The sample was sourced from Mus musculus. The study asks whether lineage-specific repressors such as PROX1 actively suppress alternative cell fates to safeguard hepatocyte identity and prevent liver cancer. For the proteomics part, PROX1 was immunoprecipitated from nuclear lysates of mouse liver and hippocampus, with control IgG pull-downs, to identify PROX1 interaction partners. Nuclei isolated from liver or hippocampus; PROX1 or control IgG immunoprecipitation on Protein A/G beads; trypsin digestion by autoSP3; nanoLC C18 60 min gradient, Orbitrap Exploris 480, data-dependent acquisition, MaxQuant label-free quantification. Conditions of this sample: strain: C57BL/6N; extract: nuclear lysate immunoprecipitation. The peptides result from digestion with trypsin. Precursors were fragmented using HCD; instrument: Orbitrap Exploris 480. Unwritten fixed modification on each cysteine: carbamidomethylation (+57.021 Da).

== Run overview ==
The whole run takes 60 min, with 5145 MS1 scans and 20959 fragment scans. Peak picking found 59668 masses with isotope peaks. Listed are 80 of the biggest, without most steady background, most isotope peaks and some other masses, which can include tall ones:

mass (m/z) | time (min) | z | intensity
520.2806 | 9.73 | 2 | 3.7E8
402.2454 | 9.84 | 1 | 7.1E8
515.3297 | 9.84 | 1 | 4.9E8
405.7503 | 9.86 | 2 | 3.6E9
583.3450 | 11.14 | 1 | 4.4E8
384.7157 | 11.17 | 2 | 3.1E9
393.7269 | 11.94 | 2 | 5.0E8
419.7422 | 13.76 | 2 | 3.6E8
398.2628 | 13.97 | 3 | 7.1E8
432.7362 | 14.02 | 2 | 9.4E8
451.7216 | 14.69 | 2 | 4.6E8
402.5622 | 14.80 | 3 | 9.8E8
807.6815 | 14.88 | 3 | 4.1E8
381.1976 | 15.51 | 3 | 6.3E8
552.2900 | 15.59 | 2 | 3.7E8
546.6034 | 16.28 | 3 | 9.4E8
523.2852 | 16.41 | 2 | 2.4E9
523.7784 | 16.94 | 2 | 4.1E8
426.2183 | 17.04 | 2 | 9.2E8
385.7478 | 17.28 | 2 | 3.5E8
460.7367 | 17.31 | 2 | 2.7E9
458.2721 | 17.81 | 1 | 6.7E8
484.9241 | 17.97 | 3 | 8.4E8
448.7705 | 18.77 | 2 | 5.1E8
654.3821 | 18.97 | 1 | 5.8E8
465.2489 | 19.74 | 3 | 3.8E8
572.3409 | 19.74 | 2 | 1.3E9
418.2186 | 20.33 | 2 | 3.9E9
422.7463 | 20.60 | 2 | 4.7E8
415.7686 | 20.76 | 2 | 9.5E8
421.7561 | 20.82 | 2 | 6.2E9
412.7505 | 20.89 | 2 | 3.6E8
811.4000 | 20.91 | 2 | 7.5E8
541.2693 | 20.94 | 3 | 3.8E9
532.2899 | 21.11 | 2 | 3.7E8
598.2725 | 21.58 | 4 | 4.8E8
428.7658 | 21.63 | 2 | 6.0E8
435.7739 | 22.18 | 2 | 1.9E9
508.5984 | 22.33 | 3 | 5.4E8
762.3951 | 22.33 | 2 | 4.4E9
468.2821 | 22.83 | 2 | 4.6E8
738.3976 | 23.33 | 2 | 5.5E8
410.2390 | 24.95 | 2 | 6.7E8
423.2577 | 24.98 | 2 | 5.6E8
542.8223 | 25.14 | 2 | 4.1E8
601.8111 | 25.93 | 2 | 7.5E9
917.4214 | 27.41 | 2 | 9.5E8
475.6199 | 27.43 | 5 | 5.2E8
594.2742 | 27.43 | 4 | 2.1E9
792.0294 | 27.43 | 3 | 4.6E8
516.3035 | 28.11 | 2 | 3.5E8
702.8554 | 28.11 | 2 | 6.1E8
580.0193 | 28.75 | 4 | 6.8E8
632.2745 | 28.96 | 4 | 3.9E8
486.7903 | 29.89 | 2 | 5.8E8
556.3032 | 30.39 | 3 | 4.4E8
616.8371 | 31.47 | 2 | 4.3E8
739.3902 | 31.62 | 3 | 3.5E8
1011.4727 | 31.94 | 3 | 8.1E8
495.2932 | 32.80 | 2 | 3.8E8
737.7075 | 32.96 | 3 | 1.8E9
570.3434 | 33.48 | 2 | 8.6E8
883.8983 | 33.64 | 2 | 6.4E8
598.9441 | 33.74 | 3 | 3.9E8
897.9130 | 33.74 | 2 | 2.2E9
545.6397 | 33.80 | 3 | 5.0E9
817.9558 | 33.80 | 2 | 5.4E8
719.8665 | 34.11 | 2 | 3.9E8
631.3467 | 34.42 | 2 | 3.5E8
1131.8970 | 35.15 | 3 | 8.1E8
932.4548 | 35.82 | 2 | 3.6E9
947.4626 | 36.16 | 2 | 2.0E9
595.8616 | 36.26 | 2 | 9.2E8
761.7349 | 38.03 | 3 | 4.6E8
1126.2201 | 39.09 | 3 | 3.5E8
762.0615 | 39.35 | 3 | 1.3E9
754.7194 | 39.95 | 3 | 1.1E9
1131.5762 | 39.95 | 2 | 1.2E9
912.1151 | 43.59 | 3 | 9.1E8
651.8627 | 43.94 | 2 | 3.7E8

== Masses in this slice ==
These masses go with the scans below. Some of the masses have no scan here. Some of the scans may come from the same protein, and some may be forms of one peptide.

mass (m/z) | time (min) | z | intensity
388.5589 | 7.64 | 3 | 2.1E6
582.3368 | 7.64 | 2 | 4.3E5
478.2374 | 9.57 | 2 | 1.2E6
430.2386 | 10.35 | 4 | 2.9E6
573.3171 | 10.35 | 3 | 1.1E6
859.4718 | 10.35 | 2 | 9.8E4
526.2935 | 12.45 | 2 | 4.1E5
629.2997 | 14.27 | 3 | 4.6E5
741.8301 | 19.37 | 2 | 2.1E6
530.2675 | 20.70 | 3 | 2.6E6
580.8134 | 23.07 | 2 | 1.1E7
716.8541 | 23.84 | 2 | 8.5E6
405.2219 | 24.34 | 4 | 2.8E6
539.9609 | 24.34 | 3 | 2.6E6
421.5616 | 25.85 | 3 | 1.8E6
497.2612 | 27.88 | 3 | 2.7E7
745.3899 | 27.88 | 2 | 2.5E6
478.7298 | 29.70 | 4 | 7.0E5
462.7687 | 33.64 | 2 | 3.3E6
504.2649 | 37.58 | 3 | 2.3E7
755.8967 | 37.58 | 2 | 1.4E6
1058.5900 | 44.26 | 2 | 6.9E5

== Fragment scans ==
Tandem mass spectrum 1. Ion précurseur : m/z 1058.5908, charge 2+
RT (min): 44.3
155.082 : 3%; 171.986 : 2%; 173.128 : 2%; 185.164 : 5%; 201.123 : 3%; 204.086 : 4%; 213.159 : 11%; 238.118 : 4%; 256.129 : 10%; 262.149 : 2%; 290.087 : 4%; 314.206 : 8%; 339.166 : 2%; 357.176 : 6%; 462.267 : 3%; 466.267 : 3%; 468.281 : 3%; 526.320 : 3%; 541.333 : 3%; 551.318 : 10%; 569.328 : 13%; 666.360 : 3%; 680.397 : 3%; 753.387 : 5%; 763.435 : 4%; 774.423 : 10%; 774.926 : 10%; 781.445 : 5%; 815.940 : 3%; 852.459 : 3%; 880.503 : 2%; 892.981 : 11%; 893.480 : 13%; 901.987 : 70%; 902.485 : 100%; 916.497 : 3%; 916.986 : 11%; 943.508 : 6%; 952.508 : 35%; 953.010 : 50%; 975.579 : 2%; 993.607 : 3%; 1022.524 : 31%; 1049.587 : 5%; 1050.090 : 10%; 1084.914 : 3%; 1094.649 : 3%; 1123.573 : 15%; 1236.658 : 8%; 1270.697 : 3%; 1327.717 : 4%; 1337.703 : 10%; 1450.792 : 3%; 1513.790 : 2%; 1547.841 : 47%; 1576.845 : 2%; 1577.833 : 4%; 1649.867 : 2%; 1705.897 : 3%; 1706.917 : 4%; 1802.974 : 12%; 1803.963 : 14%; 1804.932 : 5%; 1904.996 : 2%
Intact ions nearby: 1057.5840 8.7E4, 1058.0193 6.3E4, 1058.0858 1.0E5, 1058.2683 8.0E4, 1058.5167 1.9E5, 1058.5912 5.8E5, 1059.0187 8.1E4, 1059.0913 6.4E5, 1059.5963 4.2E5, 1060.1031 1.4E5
Identified fragments: none made
Plausible peptides: unidentified

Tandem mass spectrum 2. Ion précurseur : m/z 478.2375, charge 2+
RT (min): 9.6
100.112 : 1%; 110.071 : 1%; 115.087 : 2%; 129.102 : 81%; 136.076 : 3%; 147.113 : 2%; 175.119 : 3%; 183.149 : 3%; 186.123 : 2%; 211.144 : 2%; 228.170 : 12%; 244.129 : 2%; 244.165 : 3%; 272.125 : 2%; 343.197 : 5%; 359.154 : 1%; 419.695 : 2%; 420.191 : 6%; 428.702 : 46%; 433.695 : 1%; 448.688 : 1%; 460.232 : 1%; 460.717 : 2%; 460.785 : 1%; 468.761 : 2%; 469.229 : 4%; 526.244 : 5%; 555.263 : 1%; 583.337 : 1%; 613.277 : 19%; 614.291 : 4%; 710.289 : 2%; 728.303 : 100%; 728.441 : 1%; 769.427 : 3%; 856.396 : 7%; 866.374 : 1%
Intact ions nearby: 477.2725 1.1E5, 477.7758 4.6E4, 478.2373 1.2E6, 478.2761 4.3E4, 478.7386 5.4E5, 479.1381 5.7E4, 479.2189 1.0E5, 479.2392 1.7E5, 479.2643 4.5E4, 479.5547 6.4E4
Identified fragments:
| m/z | ion |
|---|---|
| 175.119 | y1 +R |
| 526.244 | y4 +GMY |
| 613.277 | y5 +S |
| 728.303 | y6 +D |
| 856.396 | y7 +K |
| 428.702 | y7^2+ |
| 228.170 | b2 +VK |
| 343.197 | b3 +D |
| 244.129 | b5^2+ +SG |
| 710.289 | y6-H2O |
| 419.695 | y7-H2O^2+ |
| 420.191 | y7-NH3^2+ |
| 211.144 | b2-NH3 |
| 136.076 | Imm-Y |
Plausible peptides:
1) VKDSGMYR (prob. 99%)
From: Low affinity immunoglobulin gamma Fc region receptor III-A (Fcgr4, A0A0B4J1G0)

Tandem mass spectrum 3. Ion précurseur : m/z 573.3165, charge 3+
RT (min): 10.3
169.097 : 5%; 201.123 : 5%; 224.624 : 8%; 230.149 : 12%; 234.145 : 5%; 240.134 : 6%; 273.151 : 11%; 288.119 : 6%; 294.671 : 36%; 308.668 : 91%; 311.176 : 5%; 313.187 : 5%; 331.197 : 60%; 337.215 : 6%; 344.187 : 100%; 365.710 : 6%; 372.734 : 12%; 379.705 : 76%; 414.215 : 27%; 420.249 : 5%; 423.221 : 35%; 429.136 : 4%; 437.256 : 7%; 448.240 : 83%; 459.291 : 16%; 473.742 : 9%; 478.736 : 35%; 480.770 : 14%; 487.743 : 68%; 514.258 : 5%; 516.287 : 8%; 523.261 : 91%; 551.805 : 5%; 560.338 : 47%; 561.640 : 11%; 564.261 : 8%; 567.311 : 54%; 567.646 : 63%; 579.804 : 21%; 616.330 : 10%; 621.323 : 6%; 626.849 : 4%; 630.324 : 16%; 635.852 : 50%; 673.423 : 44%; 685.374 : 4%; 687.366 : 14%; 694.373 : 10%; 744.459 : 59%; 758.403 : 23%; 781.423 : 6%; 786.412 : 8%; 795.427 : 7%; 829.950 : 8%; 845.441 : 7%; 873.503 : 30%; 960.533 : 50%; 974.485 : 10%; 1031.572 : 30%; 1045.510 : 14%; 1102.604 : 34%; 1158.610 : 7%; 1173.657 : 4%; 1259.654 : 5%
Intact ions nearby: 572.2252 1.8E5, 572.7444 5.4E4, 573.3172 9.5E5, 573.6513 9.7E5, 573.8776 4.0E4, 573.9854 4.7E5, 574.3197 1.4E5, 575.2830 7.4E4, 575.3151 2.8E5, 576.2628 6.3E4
Identified fragments:
| m/z | ion |
|---|---|
| 234.145 | y2 +SK |
| 331.197 | y3 +P |
| 459.291 | y4 +K |
| 230.149 | y4^2+ |
| 560.338 | y5 +T |
| 673.423 | y6 +L |
| 337.215 | y6^2+ |
| 744.459 | y7 +A |
| 372.734 | y7^2+ |
| 873.503 | y8 +E |
| 437.256 | y8^2+ |
| 960.533 | y9 +S |
| 480.770 | y9^2+ |
| 1031.572 | y10 +A |
| 516.287 | y10^2+ |
| 1102.604 | y11 +A |
| 551.805 | y11^2+ |
| 635.852 | y13^2+ +PA |
| 781.423 | y16^2+ +PGH |
| 448.240 | b4 |
| 224.624 | b4^2+ |
| 273.151 | b5^2+ +P |
| 616.330 | b6 +A |
| 308.668 | b6^2+ |
| 687.366 | b7 +A |
| 344.187 | b7^2+ |
| 758.403 | b8 +A |
| 379.705 | b8^2+ |
| 845.441 | b9 +S |
| 423.221 | b9^2+ |
| 974.485 | b10 +E |
| 487.743 | b10^2+ |
| 1045.510 | b11 +A |
| 523.261 | b11^2+ |
| 1158.610 | b12 +L |
| 579.804 | b12^2+ |
| 1259.654 | b13 +T |
| 630.324 | b13^2+ |
| 694.373 | b14^2+ +K |
| 786.412 | b16^2+ +PS |
| 313.187 | y3-H2O |
| 626.849 | y13-H2O^2+ |
| 414.215 | b9-H2O^2+ |
| 478.736 | b10-H2O^2+ |
| 514.258 | b11-H2O^2+ |
| 621.323 | b13-H2O^2+ |
| 685.374 | b14-H2O^2+ |
| 420.249 | a4 |
| 567.311 | precursor-H2O^3+ |
| 567.646 | precursor-NH3^3+ |
| 169.097 | internal PA |
| 240.134 | internal PAA |
| 288.119 | internal ASE |
Plausible peptides:
1) RPGHPAAASEALTKPSK (prob. 99%)
From: Ligand dependent nuclear receptor corepressor (Lcor, A0A571BF12)

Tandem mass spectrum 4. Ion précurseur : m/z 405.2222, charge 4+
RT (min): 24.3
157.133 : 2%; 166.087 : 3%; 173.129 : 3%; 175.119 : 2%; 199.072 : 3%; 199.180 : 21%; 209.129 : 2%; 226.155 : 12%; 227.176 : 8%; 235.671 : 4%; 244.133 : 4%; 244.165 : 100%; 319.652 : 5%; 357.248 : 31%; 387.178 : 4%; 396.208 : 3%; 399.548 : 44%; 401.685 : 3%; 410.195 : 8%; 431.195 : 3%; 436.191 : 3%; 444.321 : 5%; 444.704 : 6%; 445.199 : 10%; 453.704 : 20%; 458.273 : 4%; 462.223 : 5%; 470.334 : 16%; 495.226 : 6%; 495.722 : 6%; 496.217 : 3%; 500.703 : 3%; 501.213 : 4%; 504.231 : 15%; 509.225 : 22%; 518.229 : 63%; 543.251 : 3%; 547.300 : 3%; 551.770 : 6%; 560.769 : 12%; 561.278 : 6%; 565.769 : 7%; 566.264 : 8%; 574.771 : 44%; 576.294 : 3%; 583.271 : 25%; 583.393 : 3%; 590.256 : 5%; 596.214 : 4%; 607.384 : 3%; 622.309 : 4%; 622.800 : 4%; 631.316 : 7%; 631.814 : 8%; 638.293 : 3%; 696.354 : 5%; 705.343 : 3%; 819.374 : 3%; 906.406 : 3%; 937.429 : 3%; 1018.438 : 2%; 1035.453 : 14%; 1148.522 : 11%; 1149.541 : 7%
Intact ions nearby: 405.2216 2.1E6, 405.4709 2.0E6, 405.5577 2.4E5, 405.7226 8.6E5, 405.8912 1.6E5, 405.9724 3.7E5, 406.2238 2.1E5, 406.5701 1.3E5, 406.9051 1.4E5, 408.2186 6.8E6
Identified fragments:
| m/z | ion |
|---|---|
| 244.165 | y2 +PK |
| 357.248 | y3 +I |
| 470.334 | y4 +L |
| 235.671 | y4^2+ |
| 576.294 | b4 |
| 705.343 | b5 +E |
| 819.374 | b6 +N |
| 410.195 | b6^2+ |
| 906.406 | b7 +S |
| 453.704 | b7^2+ |
| 1035.453 | b8 +E |
| 518.229 | b8^2+ |
| 1148.522 | b9 +L |
| 574.771 | b9^2+ |
| 631.316 | b10^2+ +L |
| 226.155 | y2-H2O |
| 401.685 | b6-NH3^2+ |
| 444.704 | b7-H2O^2+ |
| 445.199 | b7-NH3^2+ |
| 1018.438 | b8-NH3 |
| 509.225 | b8-H2O^2+ |
| 565.769 | b9-H2O^2+ |
| 566.264 | b9-NH3^2+ |
| 622.309 | b10-H2O^2+ |
| 622.800 | b10-NH3^2+ |
| 199.180 | internal LL-CO |
| 227.176 | internal LL |
| 631.814 | b10^2+ M+1 |
Plausible peptides:
1) KYFHENSELLIPK (prob. 99%)
From: Low affinity immunoglobulin gamma Fc region receptor III-A (Fcgr4, A0A0B4J1G0)

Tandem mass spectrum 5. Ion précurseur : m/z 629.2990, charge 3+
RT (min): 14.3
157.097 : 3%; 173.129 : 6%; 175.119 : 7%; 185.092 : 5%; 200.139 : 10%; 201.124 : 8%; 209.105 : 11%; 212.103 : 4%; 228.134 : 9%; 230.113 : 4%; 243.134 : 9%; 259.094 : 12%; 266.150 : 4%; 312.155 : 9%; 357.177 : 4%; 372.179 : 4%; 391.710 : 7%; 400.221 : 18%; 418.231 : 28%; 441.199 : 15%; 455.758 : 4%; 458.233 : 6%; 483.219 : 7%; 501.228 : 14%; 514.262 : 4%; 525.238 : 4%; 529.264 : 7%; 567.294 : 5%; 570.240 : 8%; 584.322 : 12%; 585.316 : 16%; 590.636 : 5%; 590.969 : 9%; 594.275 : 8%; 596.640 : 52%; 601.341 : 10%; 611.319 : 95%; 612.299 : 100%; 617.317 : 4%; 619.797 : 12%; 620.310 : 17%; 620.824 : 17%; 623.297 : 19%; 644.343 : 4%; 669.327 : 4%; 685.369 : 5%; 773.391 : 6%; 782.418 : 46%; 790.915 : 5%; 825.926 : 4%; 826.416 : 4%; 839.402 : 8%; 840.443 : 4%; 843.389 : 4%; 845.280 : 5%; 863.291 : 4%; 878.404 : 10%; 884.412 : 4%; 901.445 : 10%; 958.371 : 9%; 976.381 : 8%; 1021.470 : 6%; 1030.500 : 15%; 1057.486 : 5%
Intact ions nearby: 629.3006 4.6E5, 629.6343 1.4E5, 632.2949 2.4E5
Identified fragments:
| m/z | ion |
|---|---|
| 175.119 | y1 +R |
| 584.322 | y6 |
| 685.369 | y7 +T |
| 782.418 | y8 +P |
| 391.710 | y8^2+ |
| 455.758 | y9^2+ +K |
| 839.402 | y16^2+ |
| 209.105 | b2 +HA |
| 863.291 | b8 |
| 976.381 | b9 +L |
| 567.294 | y6-NH3 |
| 825.926 | y17-H3PO4^2+ |
| 845.280 | b8-H2O |
| 878.404 | b9-H3PO4 |
| 958.371 | b9-H2O |
| 596.640 | precursor-H3PO4^3+ |
| 623.297 | precursor-H2O^3+ |
| 266.150 | internal PAP |
Plausible peptides:
1) HASSS[+79.9663]PESLKPTPAPGSR (prob. 55%)
2) HASS[+79.9663]SPESLKPTPAPGSR (prob. 15%)
3) HAS[+79.9663]SSPESLKPTPAPGSR (prob. 15%)
From: Serine/arginine repetitive matrix protein 2 (Srrm2, Q8BTI8)

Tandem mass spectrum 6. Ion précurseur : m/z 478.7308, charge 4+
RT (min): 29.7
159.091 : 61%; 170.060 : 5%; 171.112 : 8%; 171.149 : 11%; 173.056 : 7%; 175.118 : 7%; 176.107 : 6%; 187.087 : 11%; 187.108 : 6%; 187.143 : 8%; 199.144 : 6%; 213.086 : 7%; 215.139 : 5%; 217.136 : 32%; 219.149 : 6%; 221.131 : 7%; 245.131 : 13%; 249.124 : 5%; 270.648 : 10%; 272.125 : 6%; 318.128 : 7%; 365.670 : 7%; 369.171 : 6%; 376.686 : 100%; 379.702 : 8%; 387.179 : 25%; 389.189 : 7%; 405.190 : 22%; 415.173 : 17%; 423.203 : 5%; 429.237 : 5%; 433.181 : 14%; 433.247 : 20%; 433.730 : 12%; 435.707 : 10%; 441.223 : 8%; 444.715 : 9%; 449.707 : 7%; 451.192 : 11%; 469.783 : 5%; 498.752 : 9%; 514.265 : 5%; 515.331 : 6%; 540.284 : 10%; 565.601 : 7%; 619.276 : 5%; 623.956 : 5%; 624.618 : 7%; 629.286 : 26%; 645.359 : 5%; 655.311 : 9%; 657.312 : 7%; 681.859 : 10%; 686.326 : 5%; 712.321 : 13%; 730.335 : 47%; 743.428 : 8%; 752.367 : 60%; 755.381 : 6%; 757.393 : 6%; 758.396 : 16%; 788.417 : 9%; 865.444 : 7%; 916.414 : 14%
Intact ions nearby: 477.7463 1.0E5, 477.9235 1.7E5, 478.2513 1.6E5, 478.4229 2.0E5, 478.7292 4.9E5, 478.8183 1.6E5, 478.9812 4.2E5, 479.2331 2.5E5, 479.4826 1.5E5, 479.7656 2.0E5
Identified fragments:
| m/z | ion |
|---|---|
| 175.118 | y1 +R |
| 441.223 | y3 +HE |
| 540.284 | y4 +V |
| 270.648 | y4^2+ |
| 655.311 | y5 +D |
| 752.367 | y6 +P |
| 376.686 | y6^2+ |
| 865.444 | y7 +L |
| 498.752 | y8^2+ +M |
| 514.265 | b4 |
| 629.286 | b5 +D |
| 730.335 | b6 +T |
| 365.670 | b6^2+ |
| 916.414 | b7 +W |
| 423.203 | y3-H2O |
| 249.124 | b4-NH3^2+ |
| 712.321 | b6-H2O |
| 449.707 | b7-H2O^2+ |
| 213.086 | internal PD |
| 217.136 | internal ML-CO |
| 245.131 | internal ML |
| 318.128 | internal WM |
| 159.091 | Imm-W |
Plausible peptides:
1) LRDEDTWMLPDVHER (prob. 99%)
From: CWF19-like protein 2 (Cwf19l2, Q8BG79)

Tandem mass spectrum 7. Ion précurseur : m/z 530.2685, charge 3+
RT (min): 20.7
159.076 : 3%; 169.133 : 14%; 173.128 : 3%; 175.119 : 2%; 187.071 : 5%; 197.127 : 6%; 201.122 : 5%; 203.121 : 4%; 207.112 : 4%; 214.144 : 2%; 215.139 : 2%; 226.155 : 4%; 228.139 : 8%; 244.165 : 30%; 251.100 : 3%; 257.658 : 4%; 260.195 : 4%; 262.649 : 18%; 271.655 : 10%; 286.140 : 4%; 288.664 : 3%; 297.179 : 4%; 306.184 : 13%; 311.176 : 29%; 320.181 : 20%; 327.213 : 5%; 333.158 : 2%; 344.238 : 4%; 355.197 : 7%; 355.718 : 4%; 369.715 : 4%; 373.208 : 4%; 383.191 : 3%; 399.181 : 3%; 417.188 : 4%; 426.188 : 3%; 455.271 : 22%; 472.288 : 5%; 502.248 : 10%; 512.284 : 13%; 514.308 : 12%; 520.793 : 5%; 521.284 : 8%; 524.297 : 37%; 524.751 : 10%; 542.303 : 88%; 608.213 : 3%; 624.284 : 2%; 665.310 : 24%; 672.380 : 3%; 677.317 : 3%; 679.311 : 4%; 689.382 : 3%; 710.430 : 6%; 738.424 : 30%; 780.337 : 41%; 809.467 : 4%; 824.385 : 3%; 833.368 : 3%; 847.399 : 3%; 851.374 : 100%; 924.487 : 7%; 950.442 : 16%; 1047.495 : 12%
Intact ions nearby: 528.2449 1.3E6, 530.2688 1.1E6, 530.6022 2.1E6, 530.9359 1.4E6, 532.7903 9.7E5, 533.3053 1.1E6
Identified fragments:
| m/z | ion |
|---|---|
| 244.165 | y2 +PK |
| 373.208 | y3 +E |
| 502.248 | y4 +E |
| 665.310 | y5 +Y |
| 333.158 | y5^2+ |
| 780.337 | y6 +D |
| 851.374 | y7 +A |
| 426.188 | y7^2+ |
| 950.442 | y8 +V |
| 1047.495 | y9 +P |
| 327.213 | b3 +RGL |
| 455.271 | b4 +Q |
| 228.139 | b4^2+ |
| 542.303 | b5 +S |
| 271.655 | b5^2+ |
| 320.181 | b6^2+ +P |
| 738.424 | b7 +V |
| 369.715 | b7^2+ |
| 924.487 | b9 +AD |
| 226.155 | y2-H2O |
| 355.197 | y3-H2O |
| 833.368 | y7-H2O |
| 417.188 | y7-H2O^2+ |
| 524.297 | b5-H2O |
| 262.649 | b5-H2O^2+ |
| 311.176 | b6-H2O^2+ |
| 514.308 | a5 |
| 710.430 | a7 |
| 159.076 | internal AD-CO |
| 169.133 | internal PV-CO |
| 187.071 | internal AD |
| 197.127 | internal PV |
| 286.140 | internal VAD |
| 383.191 | internal PVAD |
Plausible peptides:
1) RGLQSPVADYEEPK (prob. 99%)
From: Low affinity immunoglobulin gamma Fc region receptor III-A (Fcgr4, A0A0B4J1G0)

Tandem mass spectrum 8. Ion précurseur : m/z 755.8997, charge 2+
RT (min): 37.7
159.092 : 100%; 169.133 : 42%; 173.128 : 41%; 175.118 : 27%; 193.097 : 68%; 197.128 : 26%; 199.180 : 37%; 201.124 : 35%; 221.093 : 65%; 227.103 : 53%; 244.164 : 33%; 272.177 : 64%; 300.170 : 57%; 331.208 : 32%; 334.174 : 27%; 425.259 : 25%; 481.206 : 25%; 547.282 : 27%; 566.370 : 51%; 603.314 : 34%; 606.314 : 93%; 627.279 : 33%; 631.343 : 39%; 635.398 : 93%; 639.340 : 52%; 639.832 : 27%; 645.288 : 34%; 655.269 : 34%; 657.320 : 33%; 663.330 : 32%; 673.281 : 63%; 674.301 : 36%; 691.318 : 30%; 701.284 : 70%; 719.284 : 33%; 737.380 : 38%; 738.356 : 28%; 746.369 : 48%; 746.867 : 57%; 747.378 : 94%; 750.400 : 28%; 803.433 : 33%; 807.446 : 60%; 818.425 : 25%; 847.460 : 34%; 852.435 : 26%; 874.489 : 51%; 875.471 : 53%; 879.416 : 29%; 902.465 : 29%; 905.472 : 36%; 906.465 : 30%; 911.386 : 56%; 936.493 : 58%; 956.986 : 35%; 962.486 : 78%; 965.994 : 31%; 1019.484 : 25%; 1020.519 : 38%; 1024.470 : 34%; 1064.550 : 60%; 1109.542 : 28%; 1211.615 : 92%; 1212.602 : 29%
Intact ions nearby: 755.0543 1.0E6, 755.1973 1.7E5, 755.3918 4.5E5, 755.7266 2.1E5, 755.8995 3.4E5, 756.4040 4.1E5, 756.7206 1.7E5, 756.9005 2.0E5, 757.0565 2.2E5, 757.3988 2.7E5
Identified fragments:
| m/z | ion |
|---|---|
| 175.118 | y1 +R |
| 425.259 | y3 +HL |
| 635.398 | y5 +PI |
| 807.446 | y7 +GD |
| 936.493 | y8 +E |
| 1064.550 | y9 +Q |
| 1211.615 | y10 +F |
| 606.314 | y10^2+ |
| 300.170 | b2 +WL |
| 272.177 | a2 |
| 747.378 | precursor-NH3^2+ |
| 159.092 | Imm-W |
Plausible peptides:
1) WLFQEGDPIHLR (prob. 99%)
From: Low affinity immunoglobulin gamma Fc region receptor III-A (Fcgr4, A0A0B4J1G0)

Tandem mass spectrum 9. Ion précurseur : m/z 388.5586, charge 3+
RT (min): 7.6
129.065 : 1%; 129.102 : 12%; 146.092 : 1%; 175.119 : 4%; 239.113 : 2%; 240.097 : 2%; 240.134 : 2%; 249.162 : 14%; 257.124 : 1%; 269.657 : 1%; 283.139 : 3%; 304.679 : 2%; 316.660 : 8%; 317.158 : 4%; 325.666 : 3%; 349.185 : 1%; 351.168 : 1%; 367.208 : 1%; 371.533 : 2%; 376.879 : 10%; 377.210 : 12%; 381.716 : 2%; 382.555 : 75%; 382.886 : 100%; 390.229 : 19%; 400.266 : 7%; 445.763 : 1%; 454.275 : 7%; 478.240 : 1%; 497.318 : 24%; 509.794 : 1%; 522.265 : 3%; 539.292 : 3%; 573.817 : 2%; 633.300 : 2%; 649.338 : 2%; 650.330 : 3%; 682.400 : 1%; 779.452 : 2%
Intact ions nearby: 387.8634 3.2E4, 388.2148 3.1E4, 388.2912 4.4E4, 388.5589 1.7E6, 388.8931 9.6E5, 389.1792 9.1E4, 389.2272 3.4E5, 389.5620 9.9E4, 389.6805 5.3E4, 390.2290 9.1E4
Identified fragments:
| m/z | ion |
|---|---|
| 175.119 | y1 +R |
| 400.266 | y3 +PK |
| 497.318 | y4 +P |
| 249.162 | y4^2+ |
| 682.400 | y6 +GQ |
| 779.452 | y7 +P |
| 390.229 | y7^2+ |
| 454.275 | y8^2+ +K |
| 257.124 | b2 +QQ |
| 539.292 | b5 +KPG |
| 304.679 | y5-NH3^2+ |
| 381.716 | y7-NH3^2+ |
| 445.763 | y8-NH3^2+ |
| 509.794 | y9-NH3^2+ |
| 239.113 | b2-H2O |
| 240.097 | b2-NH3 |
| 367.208 | b3-H2O |
| 522.265 | b5-NH3 |
| 649.338 | b6-H2O |
| 650.330 | b6-NH3 |
| 325.666 | b6-NH3^2+ |
| 382.555 | precursor-H2O^3+ |
| 382.886 | precursor-NH3^3+ |
| 283.139 | internal PGQ |
Plausible peptides:
1) QQKPGQPPKR (prob. 99%)

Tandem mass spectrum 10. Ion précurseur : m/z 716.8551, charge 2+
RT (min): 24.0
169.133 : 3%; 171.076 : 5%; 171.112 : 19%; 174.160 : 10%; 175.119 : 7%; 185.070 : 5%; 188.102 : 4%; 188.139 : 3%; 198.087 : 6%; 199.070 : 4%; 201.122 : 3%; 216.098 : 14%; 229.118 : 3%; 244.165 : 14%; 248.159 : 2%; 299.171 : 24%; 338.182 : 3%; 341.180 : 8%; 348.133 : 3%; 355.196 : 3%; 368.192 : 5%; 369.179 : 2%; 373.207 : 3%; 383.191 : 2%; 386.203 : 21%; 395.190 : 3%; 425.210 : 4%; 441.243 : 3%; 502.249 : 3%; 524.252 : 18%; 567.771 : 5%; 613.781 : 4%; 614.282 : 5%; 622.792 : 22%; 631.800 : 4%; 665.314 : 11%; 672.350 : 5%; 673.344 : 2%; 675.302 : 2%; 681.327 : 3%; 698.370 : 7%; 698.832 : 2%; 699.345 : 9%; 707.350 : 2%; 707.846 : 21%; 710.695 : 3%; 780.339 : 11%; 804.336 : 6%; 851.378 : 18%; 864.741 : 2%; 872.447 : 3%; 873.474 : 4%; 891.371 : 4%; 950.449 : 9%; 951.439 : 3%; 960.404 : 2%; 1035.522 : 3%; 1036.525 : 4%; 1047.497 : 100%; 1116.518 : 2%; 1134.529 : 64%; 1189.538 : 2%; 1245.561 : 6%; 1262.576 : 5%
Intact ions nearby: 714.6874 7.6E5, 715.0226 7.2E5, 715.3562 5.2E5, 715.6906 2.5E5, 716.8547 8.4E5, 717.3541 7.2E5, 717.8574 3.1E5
Relative to scan 7, this peptide measures about 156.09 Da lighter. The peaks in common include that scan's y2, y3, y4, y5, y6, y7, y8 and y9.
Identified fragments:
| m/z | ion |
|---|---|
| 244.165 | y2 +PK |
| 373.207 | y3 +E |
| 502.249 | y4 +E |
| 665.314 | y5 +Y |
| 780.339 | y6 +D |
| 851.378 | y7 +A |
| 950.449 | y8 +V |
| 1047.497 | y9 +P |
| 524.252 | y9^2+ |
| 1134.529 | y10 +S |
| 567.771 | y10^2+ |
| 1262.576 | y11 +Q |
| 631.800 | y11^2+ |
| 171.112 | b2 +GL |
| 299.171 | b3 +Q |
| 386.203 | b4 +S |
| 1189.538 | b11 |
| 355.196 | y3-H2O |
| 1116.518 | y10-H2O |
| 1245.561 | y11-NH3 |
| 622.792 | y11-H2O^2+ |
| 368.192 | b4-H2O |
| 369.179 | b4-NH3 |
| 707.846 | precursor-H2O^2+ |
| 188.102 | internal QS-CO |
| 198.087 | internal QS-H2O |
| 216.098 | internal QS |
| 383.191 | internal PVAD |
| 675.302 | internal PVADYE |
Plausible peptides:
1) GLQSPVADYEEPK (prob. 99%)
From: Low affinity immunoglobulin gamma Fc region receptor III-A (Fcgr4, A0A0B4J1G0)

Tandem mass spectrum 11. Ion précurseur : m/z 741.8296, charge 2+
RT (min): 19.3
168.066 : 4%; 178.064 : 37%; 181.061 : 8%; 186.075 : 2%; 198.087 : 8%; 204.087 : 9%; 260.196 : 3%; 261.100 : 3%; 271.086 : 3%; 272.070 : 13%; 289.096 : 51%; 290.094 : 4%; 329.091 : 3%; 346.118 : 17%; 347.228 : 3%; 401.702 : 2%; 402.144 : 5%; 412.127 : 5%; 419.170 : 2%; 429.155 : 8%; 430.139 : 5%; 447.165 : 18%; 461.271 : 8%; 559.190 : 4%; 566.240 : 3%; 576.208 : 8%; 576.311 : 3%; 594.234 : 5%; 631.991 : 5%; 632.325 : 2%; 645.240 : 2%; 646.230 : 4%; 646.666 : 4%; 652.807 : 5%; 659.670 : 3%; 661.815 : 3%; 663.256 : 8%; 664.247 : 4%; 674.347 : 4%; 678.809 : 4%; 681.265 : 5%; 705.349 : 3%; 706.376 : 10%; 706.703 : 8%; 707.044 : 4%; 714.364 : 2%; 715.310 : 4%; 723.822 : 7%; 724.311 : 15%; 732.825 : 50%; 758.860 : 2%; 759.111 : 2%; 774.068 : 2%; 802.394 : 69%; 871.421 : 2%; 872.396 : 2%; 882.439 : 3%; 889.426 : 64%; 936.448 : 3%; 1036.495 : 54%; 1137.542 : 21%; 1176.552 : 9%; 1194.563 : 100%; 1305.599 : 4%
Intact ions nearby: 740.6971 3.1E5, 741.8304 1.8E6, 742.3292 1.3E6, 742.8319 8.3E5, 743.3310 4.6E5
Identified fragments:
| m/z | ion |
|---|---|
| 260.196 | y2 +IK |
| 347.228 | y3 +S |
| 461.271 | y4 +N |
| 802.394 | y7 +PED |
| 401.702 | y7^2+ |
| 889.426 | y8 +S |
| 1036.495 | y9 +F |
| 1137.542 | y10 +T |
| 1194.563 | y11 +G |
| 661.815 | y12^2+ +Q |
| 289.096 | b2 +CQ |
| 346.118 | b3 +G |
| 447.165 | b4 +T |
| 594.234 | b5 +F |
| 681.265 | b6 +S |
| 871.421 | y8-H2O |
| 872.396 | y8-NH3 |
| 1176.552 | y11-H2O |
| 1305.599 | y12-NH3 |
| 652.807 | y12-H2O^2+ |
| 271.086 | b2-H2O |
| 272.070 | b2-NH3 |
| 329.091 | b3-NH3 |
| 429.155 | b4-H2O |
| 430.139 | b4-NH3 |
| 663.256 | b6-H2O |
| 261.100 | a2 |
| 419.170 | a4 |
| 566.240 | a5 |
| 732.825 | precursor-H2O^2+ |
Plausible peptides:
1) CQGTFSPEDNSIK (prob. 99%)
From: Low affinity immunoglobulin gamma Fc region receptor III-A (Fcgr4, A0A0B4J1G0)

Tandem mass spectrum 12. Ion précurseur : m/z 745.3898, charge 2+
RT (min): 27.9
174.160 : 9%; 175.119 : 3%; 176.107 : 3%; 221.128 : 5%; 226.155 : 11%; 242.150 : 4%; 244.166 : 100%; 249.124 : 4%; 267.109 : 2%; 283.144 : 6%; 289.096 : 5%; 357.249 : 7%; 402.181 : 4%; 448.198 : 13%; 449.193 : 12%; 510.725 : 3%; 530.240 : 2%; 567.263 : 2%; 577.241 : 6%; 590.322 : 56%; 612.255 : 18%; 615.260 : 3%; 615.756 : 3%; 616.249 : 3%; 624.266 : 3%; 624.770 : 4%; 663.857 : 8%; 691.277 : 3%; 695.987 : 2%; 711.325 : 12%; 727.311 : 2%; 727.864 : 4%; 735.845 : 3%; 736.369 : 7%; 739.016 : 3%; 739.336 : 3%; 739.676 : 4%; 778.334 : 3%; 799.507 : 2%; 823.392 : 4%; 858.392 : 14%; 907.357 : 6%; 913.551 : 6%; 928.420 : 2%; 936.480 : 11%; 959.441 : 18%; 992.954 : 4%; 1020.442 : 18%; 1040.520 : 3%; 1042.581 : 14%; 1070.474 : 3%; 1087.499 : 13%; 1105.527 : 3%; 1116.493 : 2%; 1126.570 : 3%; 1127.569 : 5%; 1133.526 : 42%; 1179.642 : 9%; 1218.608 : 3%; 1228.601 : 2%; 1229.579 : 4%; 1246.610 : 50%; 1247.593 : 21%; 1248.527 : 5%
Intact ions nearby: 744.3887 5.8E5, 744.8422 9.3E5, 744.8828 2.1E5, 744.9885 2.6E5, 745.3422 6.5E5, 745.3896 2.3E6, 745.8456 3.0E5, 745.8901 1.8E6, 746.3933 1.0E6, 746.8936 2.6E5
Against scan 4, the neutral mass is about 128.09 Da lighter. Recurring here: scan 4's y2 and y3. Shifted by that mass: scan 4's b4 to 448.198 (b3 here), b5 to 577.241 (b4 here), b6 to 691.277 (b5 here), b8 to 907.357 (b7 here), b9 to 1020.442 (b8 here).
Identified fragments:
| m/z | ion |
|---|---|
| 244.166 | y2 +PK |
| 357.249 | y3 +I |
| 1042.581 | y9 |
| 1179.642 | y10 +H |
| 590.322 | y10^2+ |
| 663.857 | y11^2+ +F |
| 448.198 | b3 +YFH |
| 577.241 | b4 +E |
| 691.277 | b5 +N |
| 907.357 | b7 +SE |
| 1020.442 | b8 +L |
| 510.725 | b8^2+ |
| 1133.526 | b9 +L |
| 567.263 | b9^2+ |
| 1246.610 | b10 +I |
| 226.155 | y2-H2O |
| 1116.493 | b9-NH3 |
| 1228.601 | b10-H2O |
| 1229.579 | b10-NH3 |
| 283.144 | a2 |
| 1105.527 | a9 |
| 1218.608 | a10 |
| 267.109 | internal HE |
Plausible peptides:
1) YFHENSELLIPK (prob. 99%)
From: Low affinity immunoglobulin gamma Fc region receptor III-A (Fcgr4, A0A0B4J1G0)

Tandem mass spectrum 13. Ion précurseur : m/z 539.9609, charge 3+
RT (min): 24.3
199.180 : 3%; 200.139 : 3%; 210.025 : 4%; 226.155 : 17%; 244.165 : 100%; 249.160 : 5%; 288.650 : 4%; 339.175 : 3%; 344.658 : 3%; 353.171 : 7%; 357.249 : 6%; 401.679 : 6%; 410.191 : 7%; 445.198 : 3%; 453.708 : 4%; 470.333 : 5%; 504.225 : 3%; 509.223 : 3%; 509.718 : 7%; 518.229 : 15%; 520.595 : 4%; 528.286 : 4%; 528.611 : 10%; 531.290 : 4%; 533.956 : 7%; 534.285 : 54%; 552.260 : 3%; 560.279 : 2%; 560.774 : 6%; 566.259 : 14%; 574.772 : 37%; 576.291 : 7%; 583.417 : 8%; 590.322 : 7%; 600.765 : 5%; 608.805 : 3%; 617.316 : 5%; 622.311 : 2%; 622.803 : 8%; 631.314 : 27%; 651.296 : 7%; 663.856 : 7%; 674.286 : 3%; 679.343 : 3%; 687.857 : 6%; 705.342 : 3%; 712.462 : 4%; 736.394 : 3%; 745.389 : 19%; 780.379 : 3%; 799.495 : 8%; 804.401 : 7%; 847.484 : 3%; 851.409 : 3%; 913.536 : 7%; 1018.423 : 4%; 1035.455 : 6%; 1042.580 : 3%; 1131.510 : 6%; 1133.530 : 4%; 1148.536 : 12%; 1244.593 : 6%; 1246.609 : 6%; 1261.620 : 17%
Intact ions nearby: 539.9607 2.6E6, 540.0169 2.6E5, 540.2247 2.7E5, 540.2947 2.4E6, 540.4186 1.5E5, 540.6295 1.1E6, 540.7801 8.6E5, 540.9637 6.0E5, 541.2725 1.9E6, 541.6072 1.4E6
The same neutral mass as scan 4, at another charge and at about the same time. Recurring here: scan 4's b8, b8^2+, b9, b9^2+, b10^2+, y2, y3 and y4.
Identified fragments:
| m/z | ion |
|---|---|
| 244.165 | y2 +PK |
| 357.249 | y3 +I |
| 470.333 | y4 +L |
| 583.417 | y5 +L |
| 712.462 | y6 +E |
| 799.495 | y7 +S |
| 913.536 | y8 +N |
| 1042.580 | y9 +E |
| 590.322 | y10^2+ +H |
| 663.856 | y11^2+ +F |
| 745.389 | y12^2+ +Y |
| 576.291 | b4 |
| 288.650 | b4^2+ |
| 705.342 | b5 +E |
| 353.171 | b5^2+ |
| 410.191 | b6^2+ +N |
| 453.708 | b7^2+ +S |
| 1035.455 | b8 +E |
| 518.229 | b8^2+ |
| 1148.536 | b9 +L |
| 574.772 | b9^2+ |
| 1261.620 | b10 +L |
| 631.314 | b10^2+ |
| 687.857 | b11^2+ +I |
| 226.155 | y2-H2O |
| 344.658 | b5-NH3^2+ |
| 401.679 | b6-NH3^2+ |
| 445.198 | b7-NH3^2+ |
| 1018.423 | b8-NH3 |
| 509.223 | b8-H2O^2+ |
| 509.718 | b8-NH3^2+ |
| 1131.510 | b9-NH3 |
| 566.259 | b9-NH3^2+ |
| 1244.593 | b10-NH3 |
| 622.311 | b10-H2O^2+ |
| 622.803 | b10-NH3^2+ |
| 679.343 | b11-NH3^2+ |
| 533.956 | precursor-H2O^3+ |
| 534.285 | precursor-NH3^3+ |
Plausible peptides:
1) KYFHENSELLIPK (prob. 99%)
From: Low affinity immunoglobulin gamma Fc region receptor III-A (Fcgr4, A0A0B4J1G0)

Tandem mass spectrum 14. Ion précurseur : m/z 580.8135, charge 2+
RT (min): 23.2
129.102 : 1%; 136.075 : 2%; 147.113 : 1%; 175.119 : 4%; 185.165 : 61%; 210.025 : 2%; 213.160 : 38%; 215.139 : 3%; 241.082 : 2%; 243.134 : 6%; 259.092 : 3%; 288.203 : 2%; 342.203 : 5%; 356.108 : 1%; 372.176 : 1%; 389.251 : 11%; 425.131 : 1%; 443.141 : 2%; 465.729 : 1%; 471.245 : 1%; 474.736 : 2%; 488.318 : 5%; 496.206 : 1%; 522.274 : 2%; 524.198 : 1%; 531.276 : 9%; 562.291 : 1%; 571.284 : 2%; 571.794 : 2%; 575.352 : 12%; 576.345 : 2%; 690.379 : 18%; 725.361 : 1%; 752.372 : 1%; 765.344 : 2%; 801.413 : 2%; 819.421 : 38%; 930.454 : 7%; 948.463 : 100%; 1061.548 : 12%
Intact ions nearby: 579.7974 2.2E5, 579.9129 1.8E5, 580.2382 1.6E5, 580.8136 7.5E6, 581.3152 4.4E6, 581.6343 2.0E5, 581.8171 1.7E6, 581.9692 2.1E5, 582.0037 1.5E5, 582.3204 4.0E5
Identified fragments:
| m/z | ion |
|---|---|
| 175.119 | y1 +R |
| 288.203 | y2 +L |
| 389.251 | y3 +T |
| 488.318 | y4 +V |
| 575.352 | y5 +S |
| 690.379 | y6 +D |
| 819.421 | y7 +E |
| 948.463 | y8 +E |
| 474.736 | y8^2+ |
| 1061.548 | y9 +L |
| 531.276 | y9^2+ |
| 213.160 | b2 +VL |
| 342.203 | b3 +E |
| 471.245 | b4 +E |
| 801.413 | y7-H2O |
| 930.454 | y8-H2O |
| 465.729 | y8-H2O^2+ |
| 522.274 | y9-H2O^2+ |
| 185.165 | a2 |
| 215.139 | internal TL |
| 241.082 | internal EE-H2O |
| 243.134 | internal LE |
| 259.092 | internal EE |
| 372.176 | internal LEE |
Plausible peptides:
1) VLEEDSVTLR (prob. 99%)
From: Low affinity immunoglobulin gamma Fc region receptor III-A (Fcgr4, A0A0B4J1G0)

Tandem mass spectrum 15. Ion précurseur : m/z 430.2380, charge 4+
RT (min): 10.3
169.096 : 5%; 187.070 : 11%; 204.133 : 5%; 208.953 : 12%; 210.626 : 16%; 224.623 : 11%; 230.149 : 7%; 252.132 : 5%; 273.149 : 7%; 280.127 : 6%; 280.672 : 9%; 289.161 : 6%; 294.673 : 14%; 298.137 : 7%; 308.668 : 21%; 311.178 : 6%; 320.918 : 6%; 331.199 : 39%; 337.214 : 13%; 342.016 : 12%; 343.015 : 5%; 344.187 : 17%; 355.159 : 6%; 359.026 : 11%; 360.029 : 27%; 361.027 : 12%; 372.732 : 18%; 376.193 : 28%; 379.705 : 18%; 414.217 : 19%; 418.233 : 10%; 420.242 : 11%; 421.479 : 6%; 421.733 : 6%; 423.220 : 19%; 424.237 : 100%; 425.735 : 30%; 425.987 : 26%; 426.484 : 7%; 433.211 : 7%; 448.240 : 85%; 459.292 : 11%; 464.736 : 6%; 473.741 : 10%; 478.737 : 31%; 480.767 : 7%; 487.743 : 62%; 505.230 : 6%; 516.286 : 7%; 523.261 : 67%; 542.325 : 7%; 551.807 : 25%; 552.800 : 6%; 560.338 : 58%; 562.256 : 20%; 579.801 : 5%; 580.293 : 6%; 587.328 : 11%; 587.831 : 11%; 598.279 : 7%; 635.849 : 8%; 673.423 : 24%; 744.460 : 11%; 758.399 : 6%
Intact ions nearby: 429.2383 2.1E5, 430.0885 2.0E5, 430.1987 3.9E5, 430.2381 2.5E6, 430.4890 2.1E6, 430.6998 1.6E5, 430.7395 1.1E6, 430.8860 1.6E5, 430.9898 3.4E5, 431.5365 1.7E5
Same neutral mass as scan 3, in a different charge state and at about the same time. Shared peaks include that scan's y6, y6^2+, y7, y7^2+, y9^2+, y10^2+, y11^2+ and y13^2+.
Identified fragments:
| m/z | ion |
|---|---|
| 331.199 | y3 +PSK |
| 459.292 | y4 +K |
| 230.149 | y4^2+ |
| 560.338 | y5 +T |
| 280.672 | y5^2+ |
| 673.423 | y6 +L |
| 337.214 | y6^2+ |
| 744.460 | y7 +A |
| 372.732 | y7^2+ |
| 480.767 | y9^2+ +SE |
| 516.286 | y10^2+ +A |
| 551.807 | y11^2+ +A |
| 587.328 | y12^2+ +A |
| 635.849 | y13^2+ +P |
| 424.237 | y13^3+ |
| 311.178 | b3 +RPG |
| 448.240 | b4 +H |
| 224.623 | b4^2+ |
| 273.149 | b5^2+ +P |
| 308.668 | b6^2+ +A |
| 344.187 | b7^2+ +A |
| 758.399 | b8 +A |
| 379.705 | b8^2+ |
| 423.220 | b9^2+ +S |
| 487.743 | b10^2+ +E |
| 523.261 | b11^2+ +A |
| 579.801 | b12^2+ +L |
| 542.325 | y5-H2O |
| 414.217 | b9-H2O^2+ |
| 478.737 | b10-H2O^2+ |
| 420.242 | a4 |
| 425.735 | precursor-H2O^4+ |
| 169.096 | internal PA |
| 425.987 | precursor-H2O^4+ M+1 |
| 587.831 | y12^2+ M+1 |
Plausible peptides:
1) RPGHPAAASEALTKPSK (prob. 99%)
From: Ligand dependent nuclear receptor corepressor (Lcor, A0A571BF12)

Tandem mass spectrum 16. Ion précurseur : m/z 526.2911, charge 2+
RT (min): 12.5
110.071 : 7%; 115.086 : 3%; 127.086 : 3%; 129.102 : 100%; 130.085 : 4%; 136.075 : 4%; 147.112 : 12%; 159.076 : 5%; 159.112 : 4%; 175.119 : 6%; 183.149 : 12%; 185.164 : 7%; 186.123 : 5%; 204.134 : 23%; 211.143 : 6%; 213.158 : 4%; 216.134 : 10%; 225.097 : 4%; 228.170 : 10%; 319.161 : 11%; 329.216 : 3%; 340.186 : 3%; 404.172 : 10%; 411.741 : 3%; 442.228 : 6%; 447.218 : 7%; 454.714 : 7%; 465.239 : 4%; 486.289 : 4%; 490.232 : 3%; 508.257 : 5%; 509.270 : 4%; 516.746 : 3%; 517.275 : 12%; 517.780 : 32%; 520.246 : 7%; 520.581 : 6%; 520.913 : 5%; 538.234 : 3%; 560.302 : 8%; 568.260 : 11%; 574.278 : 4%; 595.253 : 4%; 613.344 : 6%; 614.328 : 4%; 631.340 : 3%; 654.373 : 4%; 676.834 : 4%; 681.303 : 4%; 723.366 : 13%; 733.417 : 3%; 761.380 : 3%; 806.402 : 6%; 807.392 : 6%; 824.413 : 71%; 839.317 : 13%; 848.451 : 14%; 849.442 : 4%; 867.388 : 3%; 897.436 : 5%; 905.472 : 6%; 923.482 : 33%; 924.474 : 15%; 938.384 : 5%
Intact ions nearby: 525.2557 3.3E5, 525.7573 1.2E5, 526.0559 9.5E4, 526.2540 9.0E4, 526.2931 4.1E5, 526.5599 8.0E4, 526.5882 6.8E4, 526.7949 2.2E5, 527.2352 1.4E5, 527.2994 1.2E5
Identified fragments:
| m/z | ion |
|---|---|
| 147.112 | y1 +K |
| 204.134 | y2 +G |
| 319.161 | y3 +N[+0.9840] |
| 447.218 | y4 +Q |
| 560.302 | y5 +L |
| 723.366 | y6 +Y |
| 824.413 | y7 +T |
| 923.482 | y8 +V |
| 228.170 | b2 +KV |
| 329.216 | b3 +T |
| 733.417 | b6 +YLQ |
| 848.451 | b7 +N[+0.9840] |
| 905.472 | b8 +G |
| 129.102 | y1-H2O |
| 130.085 | y1-NH3 |
| 186.123 | y2-H2O |
| 806.402 | y7-H2O |
| 807.392 | y7-NH3 |
| 211.143 | b2-NH3 |
| 517.780 | precursor-NH3^2+ |
| 136.075 | Imm-Y |
Plausible peptides:
1) KVTYLQN[+0.9840]GK (prob. 99%)
From: Low affinity immunoglobulin gamma Fc region receptor III-A (Fcgr4, A0A0B4J1G0)

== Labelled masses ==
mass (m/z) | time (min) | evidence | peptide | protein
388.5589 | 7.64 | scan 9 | QQKPGQPPKR | -
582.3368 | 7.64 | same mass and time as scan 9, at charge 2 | QQKPGQPPKR | -
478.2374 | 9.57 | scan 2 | VKDSGMYR | Fcgr4
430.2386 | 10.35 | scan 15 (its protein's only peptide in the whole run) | RPGHPAAASEALTKPSK | Lcor (rests on one peptide)
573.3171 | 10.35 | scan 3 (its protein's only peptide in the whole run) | RPGHPAAASEALTKPSK | Lcor (rests on one peptide)
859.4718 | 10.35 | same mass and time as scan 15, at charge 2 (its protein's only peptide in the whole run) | RPGHPAAASEALTKPSK | Lcor (rests on one peptide)
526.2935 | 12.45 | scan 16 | KVTYLQN[+0.9840]GK | Fcgr4
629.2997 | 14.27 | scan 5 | HASSS[+79.9663]PESLKPTPAPGSR (site uncertain) | Srrm2
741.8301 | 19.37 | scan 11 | CQGTFSPEDNSIK | Fcgr4
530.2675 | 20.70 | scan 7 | RGLQSPVADYEEPK | Fcgr4
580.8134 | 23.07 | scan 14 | VLEEDSVTLR | Fcgr4
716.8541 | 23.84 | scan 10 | GLQSPVADYEEPK | Fcgr4
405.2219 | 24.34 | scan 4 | KYFHENSELLIPK | Fcgr4
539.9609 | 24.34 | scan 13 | KYFHENSELLIPK | Fcgr4
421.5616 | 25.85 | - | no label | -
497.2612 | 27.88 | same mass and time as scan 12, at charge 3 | YFHENSELLIPK | Fcgr4
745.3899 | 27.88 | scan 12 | YFHENSELLIPK | Fcgr4
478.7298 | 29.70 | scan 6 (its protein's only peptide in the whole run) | LRDEDTWMLPDVHER | Cwf19l2 (rests on one peptide)
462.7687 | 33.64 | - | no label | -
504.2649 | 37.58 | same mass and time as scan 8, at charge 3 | WLFQEGDPIHLR | Fcgr4
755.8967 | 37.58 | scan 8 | WLFQEGDPIHLR | Fcgr4
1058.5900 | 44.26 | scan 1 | no label | -

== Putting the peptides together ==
- Scans 2, 4, 7, 8, 10, 11, 12, 13, 14 and 16: 9 peptides of Low affinity immunoglobulin gamma Fc region receptor III-A (Fcgr4, A0A0B4J1G0). These scans cover residues 36-58, 80-87, 115-126, 137-145, 148-160 and 226-239 of its 249 residues.